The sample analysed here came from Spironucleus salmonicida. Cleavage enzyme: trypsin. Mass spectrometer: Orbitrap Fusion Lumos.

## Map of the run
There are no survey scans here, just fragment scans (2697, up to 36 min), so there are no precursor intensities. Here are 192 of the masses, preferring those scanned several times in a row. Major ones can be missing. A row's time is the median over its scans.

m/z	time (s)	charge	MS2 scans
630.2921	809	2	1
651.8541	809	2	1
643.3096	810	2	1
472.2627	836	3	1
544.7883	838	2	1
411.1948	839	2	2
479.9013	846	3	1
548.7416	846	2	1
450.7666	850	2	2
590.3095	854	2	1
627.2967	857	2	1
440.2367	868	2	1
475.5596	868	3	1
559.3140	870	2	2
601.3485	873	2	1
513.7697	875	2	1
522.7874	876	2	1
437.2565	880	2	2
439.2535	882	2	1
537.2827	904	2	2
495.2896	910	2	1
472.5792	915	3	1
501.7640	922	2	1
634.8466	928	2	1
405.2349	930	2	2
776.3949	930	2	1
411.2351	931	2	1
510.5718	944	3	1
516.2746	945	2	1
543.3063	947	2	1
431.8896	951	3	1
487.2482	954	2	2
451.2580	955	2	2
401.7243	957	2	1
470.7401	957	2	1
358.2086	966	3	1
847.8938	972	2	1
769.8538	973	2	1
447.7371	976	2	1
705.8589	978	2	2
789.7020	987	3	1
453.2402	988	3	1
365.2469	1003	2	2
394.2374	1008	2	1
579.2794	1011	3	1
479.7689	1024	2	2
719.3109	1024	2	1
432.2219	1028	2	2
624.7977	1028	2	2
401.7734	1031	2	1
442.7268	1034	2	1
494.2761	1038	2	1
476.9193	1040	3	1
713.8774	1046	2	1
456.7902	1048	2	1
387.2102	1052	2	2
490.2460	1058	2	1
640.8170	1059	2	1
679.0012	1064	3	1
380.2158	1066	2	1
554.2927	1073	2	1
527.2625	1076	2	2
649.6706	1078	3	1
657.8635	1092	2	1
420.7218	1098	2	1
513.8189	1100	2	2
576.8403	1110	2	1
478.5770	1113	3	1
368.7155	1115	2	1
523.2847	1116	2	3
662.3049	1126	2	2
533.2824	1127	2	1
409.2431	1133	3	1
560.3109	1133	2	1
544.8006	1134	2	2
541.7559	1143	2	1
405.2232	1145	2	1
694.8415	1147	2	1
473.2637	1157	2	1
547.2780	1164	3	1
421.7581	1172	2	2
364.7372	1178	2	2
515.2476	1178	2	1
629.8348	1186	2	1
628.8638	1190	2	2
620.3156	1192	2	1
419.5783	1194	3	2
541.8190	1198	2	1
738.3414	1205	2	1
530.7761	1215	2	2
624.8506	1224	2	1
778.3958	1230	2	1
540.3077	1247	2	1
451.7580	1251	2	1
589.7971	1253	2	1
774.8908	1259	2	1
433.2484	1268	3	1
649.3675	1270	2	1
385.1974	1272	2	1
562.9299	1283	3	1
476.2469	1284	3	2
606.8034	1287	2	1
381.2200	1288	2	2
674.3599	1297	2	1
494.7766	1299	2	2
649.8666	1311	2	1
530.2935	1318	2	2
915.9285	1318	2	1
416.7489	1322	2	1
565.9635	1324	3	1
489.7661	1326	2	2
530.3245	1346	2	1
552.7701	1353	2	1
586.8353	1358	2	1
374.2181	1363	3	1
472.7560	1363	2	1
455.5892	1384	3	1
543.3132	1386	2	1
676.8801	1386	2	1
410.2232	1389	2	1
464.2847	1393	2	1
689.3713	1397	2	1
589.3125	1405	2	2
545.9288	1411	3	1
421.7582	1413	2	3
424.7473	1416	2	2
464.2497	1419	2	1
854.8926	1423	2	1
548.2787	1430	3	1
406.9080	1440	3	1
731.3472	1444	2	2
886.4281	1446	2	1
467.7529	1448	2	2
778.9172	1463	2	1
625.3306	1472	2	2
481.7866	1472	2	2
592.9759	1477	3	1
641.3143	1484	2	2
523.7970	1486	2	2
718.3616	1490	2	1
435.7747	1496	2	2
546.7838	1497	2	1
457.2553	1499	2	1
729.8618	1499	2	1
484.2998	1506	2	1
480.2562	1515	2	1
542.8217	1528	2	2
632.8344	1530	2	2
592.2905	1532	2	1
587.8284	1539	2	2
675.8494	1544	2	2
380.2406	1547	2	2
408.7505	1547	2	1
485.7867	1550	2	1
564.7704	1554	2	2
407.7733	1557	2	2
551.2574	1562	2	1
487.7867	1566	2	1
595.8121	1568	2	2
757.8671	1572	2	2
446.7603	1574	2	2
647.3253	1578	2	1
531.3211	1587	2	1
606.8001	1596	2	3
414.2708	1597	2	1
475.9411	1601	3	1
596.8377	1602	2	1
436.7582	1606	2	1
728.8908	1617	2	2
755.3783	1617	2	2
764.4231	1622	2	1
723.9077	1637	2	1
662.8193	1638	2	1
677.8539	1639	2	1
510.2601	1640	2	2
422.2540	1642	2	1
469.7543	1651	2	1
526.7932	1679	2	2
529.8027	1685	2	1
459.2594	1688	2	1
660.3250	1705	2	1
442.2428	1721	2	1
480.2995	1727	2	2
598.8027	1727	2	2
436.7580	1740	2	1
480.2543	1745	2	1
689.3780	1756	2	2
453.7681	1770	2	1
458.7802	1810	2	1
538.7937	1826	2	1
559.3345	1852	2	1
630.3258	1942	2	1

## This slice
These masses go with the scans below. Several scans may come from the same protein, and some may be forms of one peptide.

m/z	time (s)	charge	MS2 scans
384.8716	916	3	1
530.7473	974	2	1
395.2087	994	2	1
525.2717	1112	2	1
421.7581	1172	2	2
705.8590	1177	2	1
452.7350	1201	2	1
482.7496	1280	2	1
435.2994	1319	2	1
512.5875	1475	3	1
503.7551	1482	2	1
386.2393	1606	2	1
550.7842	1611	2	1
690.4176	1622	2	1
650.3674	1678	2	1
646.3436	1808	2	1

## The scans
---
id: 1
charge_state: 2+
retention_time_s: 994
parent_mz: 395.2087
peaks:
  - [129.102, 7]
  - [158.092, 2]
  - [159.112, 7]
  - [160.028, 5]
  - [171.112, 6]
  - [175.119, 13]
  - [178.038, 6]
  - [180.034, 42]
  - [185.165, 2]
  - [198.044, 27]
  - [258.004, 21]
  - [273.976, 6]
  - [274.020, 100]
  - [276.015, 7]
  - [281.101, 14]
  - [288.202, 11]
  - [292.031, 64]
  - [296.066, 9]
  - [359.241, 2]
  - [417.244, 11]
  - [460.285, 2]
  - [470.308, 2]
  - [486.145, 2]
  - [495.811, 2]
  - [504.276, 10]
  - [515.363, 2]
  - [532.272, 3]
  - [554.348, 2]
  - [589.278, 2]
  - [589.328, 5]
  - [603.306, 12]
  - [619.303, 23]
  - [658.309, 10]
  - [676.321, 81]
Match: IGSDELR
Chance of being right: 0.99
Close rivals: none
Protein: WD40 repeat protein (SS50377_12331, V6LV98)
Labelled peaks: y6 676.32, y5 619.30, y1 175.12, y3 417.24, y2 288.20, y6-H2O 658.31, b2 171.11, y4 532.27, y1-NH3 158.09

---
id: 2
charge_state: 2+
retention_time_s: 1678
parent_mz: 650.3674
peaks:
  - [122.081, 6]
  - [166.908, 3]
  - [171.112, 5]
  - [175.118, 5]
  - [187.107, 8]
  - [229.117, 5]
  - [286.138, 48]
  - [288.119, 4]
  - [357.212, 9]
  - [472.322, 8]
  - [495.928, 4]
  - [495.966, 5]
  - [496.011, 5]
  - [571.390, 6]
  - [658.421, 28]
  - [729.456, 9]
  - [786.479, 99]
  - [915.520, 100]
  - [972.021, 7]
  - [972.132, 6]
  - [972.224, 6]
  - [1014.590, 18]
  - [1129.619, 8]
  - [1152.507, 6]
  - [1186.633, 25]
Match: IGDVEGASVALLR
Chance of being right: 0.99
Close rivals: none
Protein: WD40 repeat protein (SS50377_12331, V6LV98)
Labelled peaks: y9 915.52, y8 786.48, b3 286.14, y6 658.42, y12 1186.63, y10 1014.59, y7 729.46, y4 472.32, y11 1129.62, int. SV 187.11, y5 571.39, int. VE 229.12, y1 175.12, b2 171.11

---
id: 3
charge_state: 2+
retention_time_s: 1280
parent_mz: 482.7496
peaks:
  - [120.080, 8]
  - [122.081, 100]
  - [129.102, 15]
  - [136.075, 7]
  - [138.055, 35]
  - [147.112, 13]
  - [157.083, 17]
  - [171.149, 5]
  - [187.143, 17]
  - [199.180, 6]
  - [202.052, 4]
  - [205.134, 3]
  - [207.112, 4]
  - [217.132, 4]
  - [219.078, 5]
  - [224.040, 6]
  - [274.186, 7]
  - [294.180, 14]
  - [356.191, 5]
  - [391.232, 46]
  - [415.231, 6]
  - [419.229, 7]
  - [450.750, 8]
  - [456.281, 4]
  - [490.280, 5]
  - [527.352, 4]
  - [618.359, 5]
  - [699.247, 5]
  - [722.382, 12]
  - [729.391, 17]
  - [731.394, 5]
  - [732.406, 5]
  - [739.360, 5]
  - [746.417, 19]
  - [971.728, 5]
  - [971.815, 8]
Match: AM[Oxidation]QNLPFK
Chance of being right: 0.99
Close rivals: none
Protein: TOG domain-containing protein (SS50377_13920, V6LQF8)
Labelled peaks: y3 391.23, y6 746.42, y6-NH3 729.39, y1-H2O 129.10, y2 294.18, y1 147.11, imm F 120.08, parent-CH4SO++ 450.75, b2 219.08, y5 618.36, int. QNL 356.19

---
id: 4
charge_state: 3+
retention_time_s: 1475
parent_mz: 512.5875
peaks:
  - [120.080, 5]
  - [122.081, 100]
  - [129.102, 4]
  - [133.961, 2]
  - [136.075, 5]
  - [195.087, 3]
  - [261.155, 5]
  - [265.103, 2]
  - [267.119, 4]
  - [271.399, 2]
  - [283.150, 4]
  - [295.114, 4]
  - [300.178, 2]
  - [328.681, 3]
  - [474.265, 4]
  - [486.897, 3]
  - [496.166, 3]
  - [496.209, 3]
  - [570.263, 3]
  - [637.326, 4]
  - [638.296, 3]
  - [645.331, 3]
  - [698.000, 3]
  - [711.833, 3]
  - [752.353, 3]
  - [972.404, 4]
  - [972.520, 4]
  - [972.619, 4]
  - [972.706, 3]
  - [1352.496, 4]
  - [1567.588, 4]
Match: LFGHDLTDYNVNK
Chance of being right: 0.99
Close rivals: none
Protein: WD40 repeat protein (SS50377_12331, V6LV98)
Labelled peaks: imm F 120.08, imm Y 136.08, y5 637.33, y1-H2O 129.10, y4 474.27, b5 570.26, y6 752.35, b11++ 638.30, y12++ 711.83

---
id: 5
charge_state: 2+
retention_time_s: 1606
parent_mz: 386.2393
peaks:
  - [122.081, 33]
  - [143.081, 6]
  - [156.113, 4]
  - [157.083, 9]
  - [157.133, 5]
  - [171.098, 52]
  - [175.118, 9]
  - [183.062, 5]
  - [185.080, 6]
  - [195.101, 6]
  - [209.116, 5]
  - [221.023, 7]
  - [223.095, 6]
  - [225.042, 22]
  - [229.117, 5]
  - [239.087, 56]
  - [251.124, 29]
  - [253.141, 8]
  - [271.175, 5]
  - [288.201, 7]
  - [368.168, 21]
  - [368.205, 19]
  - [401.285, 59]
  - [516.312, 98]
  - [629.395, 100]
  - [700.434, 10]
Match: AALDLLR
Chance of being right: 0.99
Close rivals: none
Protein: WD40 repeat protein (SS50377_12331, V6LV98)
Labelled peaks: y5 629.40, y4 516.31, y3 401.29, y6 700.43, y1 175.12, y2 288.20, b2 143.08, int. LD 229.12, y2-NH3 271.18

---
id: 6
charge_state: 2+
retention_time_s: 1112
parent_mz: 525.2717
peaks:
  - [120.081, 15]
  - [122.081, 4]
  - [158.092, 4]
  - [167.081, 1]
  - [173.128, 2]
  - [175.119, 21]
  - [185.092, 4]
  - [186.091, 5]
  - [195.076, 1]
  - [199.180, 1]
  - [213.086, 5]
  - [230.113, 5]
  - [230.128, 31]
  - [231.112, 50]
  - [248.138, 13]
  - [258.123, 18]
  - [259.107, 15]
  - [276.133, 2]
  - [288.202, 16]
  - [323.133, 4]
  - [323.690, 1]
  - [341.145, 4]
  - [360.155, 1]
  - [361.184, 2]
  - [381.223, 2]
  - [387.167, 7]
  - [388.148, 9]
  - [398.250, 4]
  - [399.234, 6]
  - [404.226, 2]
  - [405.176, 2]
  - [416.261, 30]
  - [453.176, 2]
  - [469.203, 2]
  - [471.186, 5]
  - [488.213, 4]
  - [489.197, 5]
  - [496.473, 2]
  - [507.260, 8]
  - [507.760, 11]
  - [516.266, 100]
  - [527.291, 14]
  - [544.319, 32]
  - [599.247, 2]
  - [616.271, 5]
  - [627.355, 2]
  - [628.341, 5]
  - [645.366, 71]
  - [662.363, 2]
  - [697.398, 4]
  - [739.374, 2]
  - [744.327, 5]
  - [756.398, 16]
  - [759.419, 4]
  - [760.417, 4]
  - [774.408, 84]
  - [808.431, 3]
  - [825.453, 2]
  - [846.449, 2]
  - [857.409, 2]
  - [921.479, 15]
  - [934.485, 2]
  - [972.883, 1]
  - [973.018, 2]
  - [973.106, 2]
Match: QFETQQLR
Chance of being right: 0.99
Close rivals: none
Protein: WD40 repeat protein (SS50377_12331, V6LV98)
Labelled peaks: parent-H2O++ 516.27, y6 774.41, y5 645.37, y4 544.32, y3 416.26, y1 175.12, b2-H2O 258.12, y6-H2O 756.40, y2 288.20, y7 921.48, b2-NH3 259.11, imm F 120.08, y4-NH3 527.29, a2 248.14, b3-NH3 388.15, b3-H2O 387.17, y3-NH3 399.23, y5-NH3 628.34, b6-H2O 744.33, b4-NH3 489.20, int. TQ 230.11, b5-H2O 616.27, y3-H2O 398.25, b4-H2O 488.21, y1-NH3 158.09, b2 276.13, y5-H2O 627.36, b7-H2O 857.41, b3 405.18

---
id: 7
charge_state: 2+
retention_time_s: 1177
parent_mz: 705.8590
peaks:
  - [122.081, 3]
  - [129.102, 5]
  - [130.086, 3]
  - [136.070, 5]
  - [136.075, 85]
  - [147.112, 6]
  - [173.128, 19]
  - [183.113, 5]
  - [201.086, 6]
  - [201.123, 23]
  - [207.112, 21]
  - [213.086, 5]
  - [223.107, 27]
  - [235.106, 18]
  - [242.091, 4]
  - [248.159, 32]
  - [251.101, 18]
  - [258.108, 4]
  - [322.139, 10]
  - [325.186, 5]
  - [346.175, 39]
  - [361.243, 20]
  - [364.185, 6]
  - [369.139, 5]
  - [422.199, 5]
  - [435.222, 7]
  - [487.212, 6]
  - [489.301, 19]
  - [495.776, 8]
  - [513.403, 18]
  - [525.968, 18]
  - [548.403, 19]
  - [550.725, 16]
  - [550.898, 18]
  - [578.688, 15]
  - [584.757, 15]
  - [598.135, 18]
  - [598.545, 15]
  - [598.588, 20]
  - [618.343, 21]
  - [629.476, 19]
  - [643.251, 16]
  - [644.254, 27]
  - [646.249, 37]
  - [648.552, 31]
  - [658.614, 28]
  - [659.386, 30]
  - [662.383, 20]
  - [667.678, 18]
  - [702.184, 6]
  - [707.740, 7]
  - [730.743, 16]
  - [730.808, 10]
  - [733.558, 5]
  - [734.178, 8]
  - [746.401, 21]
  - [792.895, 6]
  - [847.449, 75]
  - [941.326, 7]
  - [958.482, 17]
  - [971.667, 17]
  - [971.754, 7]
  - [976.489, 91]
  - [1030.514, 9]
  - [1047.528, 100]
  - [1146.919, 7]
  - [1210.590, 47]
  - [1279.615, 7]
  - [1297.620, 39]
Match: ISYAETQEQITK
Chance of being right: 0.99
Close rivals: none
Protein: WD40 repeat protein (SS50377_12331, V6LV98)
Labelled peaks: y9 1047.53, y8 976.49, imm Y 136.08, y7 847.45, y10 1210.59, b3-H2O 346.18, y11 1297.62, y2 248.16, int. SY-CO 223.11, b2 201.12, int. YA-CO 207.11, y6 746.40, y5 618.34, y3 361.24, a2 173.13, y4 489.30, int. YA 235.11, int. SY 251.10, y8-H2O 958.48, int. SYA 322.14, y11-H2O 1279.62, b4 435.22, b3 364.19, y1 147.11, int. AE 201.09, int. TQEQ 487.21, y1-H2O 129.10, b2-H2O 183.11, int. QE 258.11, y1-NH3 130.09

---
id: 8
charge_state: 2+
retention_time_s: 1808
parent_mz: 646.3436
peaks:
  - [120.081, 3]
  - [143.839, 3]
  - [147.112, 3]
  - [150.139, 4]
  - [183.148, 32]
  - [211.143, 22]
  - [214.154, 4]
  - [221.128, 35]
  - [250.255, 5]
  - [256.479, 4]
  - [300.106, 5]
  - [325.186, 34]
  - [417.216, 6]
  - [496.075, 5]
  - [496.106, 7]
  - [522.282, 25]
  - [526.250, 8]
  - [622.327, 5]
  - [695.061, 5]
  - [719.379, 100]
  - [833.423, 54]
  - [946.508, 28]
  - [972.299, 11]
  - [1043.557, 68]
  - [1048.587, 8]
Match: TFPLNPSVFNR
Chance of being right: 0.95
Close rivals: none
Protein: WD40 repeat protein (SS50377_12331, V6LV98)
Labelled peaks: y6 719.38, y9 1043.56, y7 833.42, a2 221.13, int. PLN 325.19, int. PL-CO 183.15, y8 946.51, y9++ 522.28, int. PL 211.14, y7++ 417.22, y5 622.33, imm F 120.08

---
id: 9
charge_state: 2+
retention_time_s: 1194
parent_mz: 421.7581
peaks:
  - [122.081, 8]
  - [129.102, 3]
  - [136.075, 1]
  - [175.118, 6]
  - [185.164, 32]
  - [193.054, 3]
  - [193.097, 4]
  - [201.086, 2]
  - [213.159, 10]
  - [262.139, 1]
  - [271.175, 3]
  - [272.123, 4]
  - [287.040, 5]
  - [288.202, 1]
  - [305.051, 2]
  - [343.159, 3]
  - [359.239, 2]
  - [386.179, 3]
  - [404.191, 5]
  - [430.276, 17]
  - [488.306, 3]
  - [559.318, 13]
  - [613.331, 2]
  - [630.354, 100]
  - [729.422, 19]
Match: IVAEAALR
Chance of being right: 0.99
Close rivals: none
Protein: WD40 repeat protein (SS50377_12331, V6LV98)
Labelled peaks: y6 630.35, a2 185.16, y7 729.42, y4 430.28, y5 559.32, b2 213.16, y1 175.12, int. AEA 272.12, y2-NH3 271.18, int. AEAA 343.16, int. AE 201.09, y6-NH3 613.33, y3 359.24, y2 288.20

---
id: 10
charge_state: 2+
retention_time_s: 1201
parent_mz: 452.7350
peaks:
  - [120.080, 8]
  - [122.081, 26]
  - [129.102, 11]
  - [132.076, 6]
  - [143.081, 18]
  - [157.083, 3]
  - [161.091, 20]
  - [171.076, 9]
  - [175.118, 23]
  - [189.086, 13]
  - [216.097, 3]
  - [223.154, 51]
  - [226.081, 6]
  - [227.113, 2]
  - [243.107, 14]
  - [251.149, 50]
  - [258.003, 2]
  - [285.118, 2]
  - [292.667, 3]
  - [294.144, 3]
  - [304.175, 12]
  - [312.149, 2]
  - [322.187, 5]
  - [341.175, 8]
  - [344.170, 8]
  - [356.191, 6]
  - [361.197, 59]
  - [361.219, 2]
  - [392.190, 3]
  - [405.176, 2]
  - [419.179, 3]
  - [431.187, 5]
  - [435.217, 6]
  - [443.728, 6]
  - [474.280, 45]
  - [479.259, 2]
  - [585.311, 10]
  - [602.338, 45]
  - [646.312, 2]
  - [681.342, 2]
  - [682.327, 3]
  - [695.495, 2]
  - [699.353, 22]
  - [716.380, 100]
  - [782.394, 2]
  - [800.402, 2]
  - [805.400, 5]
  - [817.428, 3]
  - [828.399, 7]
Match: STNQIWR
Chance of being right: 0.99
Close rivals: none
Protein: WD40 repeat protein (SS50377_12331, V6LV98)
Labelled peaks: y5 716.38, y2 361.20, y3 474.28, y4 602.34, y1 175.12, y5-NH3 699.35, a2 161.09, int. NQ 243.11, b2 189.09, y4-NH3 585.31, b2-H2O 171.08, y2-NH3 344.17, parent-H2O++ 443.73, int. NQI 356.19, b4 431.19, y6 817.43, int. TN 216.10, b3-H2O 285.12, y6-NH3 800.40

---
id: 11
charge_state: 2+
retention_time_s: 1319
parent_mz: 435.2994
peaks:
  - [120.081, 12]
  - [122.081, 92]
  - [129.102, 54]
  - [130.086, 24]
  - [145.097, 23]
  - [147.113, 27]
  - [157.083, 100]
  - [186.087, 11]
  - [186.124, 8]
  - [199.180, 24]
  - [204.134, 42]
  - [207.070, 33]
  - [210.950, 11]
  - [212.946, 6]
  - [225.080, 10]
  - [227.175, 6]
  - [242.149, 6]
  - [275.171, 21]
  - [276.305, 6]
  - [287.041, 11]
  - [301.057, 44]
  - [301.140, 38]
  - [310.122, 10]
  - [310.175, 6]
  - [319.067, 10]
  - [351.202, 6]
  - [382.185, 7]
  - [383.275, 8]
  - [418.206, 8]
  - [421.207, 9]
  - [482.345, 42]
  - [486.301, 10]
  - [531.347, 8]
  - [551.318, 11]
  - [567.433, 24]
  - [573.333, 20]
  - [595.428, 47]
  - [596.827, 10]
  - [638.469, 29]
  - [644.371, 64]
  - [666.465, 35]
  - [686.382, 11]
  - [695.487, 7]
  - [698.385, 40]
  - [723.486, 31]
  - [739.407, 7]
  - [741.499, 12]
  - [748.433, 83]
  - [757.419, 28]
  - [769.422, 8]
Match: RLIVLAGK
Chance of being right: 0.99
Close rivals: none
Protein: WD40 repeat protein (SS50377_12331, V6LV98)
Labelled peaks: y1-H2O 129.10, b5 595.43, y2 204.13, b4 482.35, b6 666.47, b7 723.49, a6 638.47, y1 147.11, a5 567.43, y1-NH3 130.09, y3 275.17, b3 383.28, y2-H2O 186.12, a7 695.49, int. LAG 242.15

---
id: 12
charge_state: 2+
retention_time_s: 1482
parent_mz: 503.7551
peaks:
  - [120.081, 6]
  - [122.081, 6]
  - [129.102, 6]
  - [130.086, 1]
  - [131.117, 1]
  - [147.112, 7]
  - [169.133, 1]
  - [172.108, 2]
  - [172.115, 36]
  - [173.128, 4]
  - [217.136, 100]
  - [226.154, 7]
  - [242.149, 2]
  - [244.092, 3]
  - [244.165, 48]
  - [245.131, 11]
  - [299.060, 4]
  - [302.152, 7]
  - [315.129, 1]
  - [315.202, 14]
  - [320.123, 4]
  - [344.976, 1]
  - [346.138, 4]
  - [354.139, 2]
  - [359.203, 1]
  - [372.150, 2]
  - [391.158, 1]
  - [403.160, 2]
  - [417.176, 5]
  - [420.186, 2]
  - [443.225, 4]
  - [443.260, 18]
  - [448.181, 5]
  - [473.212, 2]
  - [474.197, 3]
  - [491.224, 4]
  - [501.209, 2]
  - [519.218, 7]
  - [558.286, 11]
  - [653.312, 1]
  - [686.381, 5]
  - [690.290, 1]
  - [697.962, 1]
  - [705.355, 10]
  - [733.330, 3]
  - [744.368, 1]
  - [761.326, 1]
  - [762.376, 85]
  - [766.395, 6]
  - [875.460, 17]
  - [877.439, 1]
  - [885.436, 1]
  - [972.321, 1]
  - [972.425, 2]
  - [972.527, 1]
Match: MLGFDGAAPK
Chance of being right: 0.99
Close rivals: none
Protein: WD40 repeat protein (SS50377_12331, V6LV98)
Labelled peaks: a2 217.14, y8 762.38, y2 244.17, y5 443.26, y9 875.46, y3 315.20, y6 558.29, b2 245.13, y7 705.36, b3 302.15, y1 147.11, y2-H2O 226.15, y1-H2O 129.10, imm F 120.08, int. GFD 320.12, int. DGA 244.09, int. DGAA 315.13, y1-NH3 130.09, y8-H2O 744.37, int. FDGA 391.16

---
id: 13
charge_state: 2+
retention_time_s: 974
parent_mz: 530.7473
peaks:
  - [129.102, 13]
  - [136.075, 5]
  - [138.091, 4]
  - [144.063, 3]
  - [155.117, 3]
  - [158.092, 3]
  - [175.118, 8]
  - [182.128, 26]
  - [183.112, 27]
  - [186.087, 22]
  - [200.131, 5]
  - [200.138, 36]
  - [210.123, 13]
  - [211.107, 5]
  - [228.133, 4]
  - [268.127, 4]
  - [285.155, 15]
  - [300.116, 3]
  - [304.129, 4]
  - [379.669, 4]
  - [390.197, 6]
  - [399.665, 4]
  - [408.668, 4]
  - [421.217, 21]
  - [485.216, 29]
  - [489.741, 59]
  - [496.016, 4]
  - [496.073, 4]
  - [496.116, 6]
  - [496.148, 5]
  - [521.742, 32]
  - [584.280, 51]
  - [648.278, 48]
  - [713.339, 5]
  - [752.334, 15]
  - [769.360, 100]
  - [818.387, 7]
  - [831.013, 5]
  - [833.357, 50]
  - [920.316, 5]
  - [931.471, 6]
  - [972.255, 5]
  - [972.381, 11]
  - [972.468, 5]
Match: QVGQYYM[Oxidation]R
Chance of being right: 0.99
Close rivals: none
Protein: WD40 repeat protein (SS50377_12331, V6LV98)
Labelled peaks: y6-CH4SO 769.36, y4-CH4SO 584.28, y6 833.36, y4 648.28, a2 200.14, parent-H2O++ 521.74, y3 485.22, y3-CH4SO 421.22, b3 285.16, b2-H2O 210.12, y1 175.12, b2-NH3 211.11, imm Y 136.08, b2 228.13, b3-NH3 268.13, y6-NH3++ 408.67, y1-NH3 158.09

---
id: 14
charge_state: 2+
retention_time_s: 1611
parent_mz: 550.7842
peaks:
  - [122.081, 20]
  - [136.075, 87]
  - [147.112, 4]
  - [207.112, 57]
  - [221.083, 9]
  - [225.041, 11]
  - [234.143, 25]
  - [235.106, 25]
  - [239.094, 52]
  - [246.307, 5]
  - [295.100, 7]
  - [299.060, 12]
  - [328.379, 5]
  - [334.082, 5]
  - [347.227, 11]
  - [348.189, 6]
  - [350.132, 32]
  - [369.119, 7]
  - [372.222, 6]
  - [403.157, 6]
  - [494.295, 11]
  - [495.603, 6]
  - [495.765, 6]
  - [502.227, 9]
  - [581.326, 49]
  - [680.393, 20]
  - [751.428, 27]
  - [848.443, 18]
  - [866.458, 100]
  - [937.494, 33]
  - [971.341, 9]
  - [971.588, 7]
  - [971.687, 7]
Match: YADAVSFLSK
Chance of being right: 0.99
Close rivals: none
Protein: WD40 repeat protein (SS50377_12331, V6LV98)
Labelled peaks: y8 866.46, imm Y 136.08, a2 207.11, y5 581.33, y9 937.49, b3 350.13, y7 751.43, y2 234.14, b2 235.11, y6 680.39, y8-H2O 848.44, y4 494.30, y3 347.23, b5-H2O 502.23, int. SFL 348.19, b4-H2O 403.16, y1 147.11

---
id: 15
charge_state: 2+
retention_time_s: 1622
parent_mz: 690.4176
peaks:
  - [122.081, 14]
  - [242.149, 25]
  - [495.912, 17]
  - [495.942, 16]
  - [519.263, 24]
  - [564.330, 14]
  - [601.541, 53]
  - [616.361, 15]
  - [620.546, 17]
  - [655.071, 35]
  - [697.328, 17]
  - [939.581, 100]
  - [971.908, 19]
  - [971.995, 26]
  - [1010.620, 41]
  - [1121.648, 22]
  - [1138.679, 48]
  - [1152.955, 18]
Match: IQQAPIITLSPAK
Chance of being right: 0.90
Close rivals: none
Protein: TOG domain-containing protein (SS50377_13920, V6LQF8)
Labelled peaks: y9 939.58, y11 1138.68, y10 1010.62, b2 242.15, y11-NH3 1121.65, y6 616.36

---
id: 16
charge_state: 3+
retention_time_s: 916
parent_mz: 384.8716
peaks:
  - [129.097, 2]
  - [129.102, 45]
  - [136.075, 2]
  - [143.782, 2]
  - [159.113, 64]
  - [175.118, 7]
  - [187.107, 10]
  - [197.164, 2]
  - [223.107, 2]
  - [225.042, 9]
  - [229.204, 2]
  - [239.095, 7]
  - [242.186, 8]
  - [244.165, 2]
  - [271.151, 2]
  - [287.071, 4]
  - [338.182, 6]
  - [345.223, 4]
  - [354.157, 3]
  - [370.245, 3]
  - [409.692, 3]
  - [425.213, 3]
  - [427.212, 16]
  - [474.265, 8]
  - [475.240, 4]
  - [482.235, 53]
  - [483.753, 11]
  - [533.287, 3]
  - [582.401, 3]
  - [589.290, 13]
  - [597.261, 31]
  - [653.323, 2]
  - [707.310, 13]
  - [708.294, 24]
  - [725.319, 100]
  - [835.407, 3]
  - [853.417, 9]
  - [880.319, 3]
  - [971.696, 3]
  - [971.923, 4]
Match: SVLKQDGSYR
Chance of being right: 0.99
Close rivals: none
Protein: WD40 repeat protein (SS50377_12331, V6LV98)
Labelled peaks: y6 725.32, a2 159.11, y4 482.24, y5 597.26, y6-NH3 708.29, y7++ 427.21, y6-H2O 707.31, y8++ 483.75, b2 187.11, y7 853.42, int. LK 242.19, y1 175.12, y2 338.18, y8-NH3++ 475.24, int. LKQ 370.25, y3 425.21, y9++ 533.29, y7-H2O 835.41, y6-H2O++ 354.16, imm Y 136.08

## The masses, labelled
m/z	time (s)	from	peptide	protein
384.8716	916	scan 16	SVLKQDGSYR	WD40 repeat protein (V6LV98)
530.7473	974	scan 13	QVGQYYM[Oxidation]R	WD40 repeat protein (V6LV98)
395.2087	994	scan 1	IGSDELR	WD40 repeat protein (V6LV98)
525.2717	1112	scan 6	QFETQQLR	WD40 repeat protein (V6LV98)
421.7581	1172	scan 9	IVAEAALR	WD40 repeat protein (V6LV98)
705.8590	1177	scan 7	ISYAETQEQITK	WD40 repeat protein (V6LV98)
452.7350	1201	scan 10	STNQIWR	WD40 repeat protein (V6LV98)
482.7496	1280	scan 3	AM[Oxidation]QNLPFK	TOG domain-containing protein (V6LQF8)
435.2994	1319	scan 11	RLIVLAGK	WD40 repeat protein (V6LV98)
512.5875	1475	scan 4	LFGHDLTDYNVNK	WD40 repeat protein (V6LV98)
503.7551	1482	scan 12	MLGFDGAAPK	WD40 repeat protein (V6LV98)
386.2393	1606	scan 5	AALDLLR	WD40 repeat protein (V6LV98)
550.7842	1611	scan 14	YADAVSFLSK	WD40 repeat protein (V6LV98)
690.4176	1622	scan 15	IQQAPIITLSPAK	TOG domain-containing protein (V6LQF8)
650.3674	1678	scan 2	IGDVEGASVALLR	WD40 repeat protein (V6LV98)
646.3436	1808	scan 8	TFPLNPSVFNR	WD40 repeat protein (V6LV98)

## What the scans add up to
- Scans 1, 2, 4, 5, 6, 7, 8, 9, 10, 11, 12, 13, 14 and 16: 14 peptides of WD40 repeat protein (SS50377_12331, V6LV98). These scans cover residues 11-22, 419-428, 633-642, 739-746, 771-783, 808-815, 844-850, 919-926, 930-939, 985-997, 1049-1055, 1083-1093, 1096-1103 and 1174-1180 of its 1364 residues.
- Scans 3 and 15: 2 peptides of TOG domain-containing protein (SS50377_13920, V6LQF8). These scans cover residues 918-930 and 1433-1440 of its 1591 residues.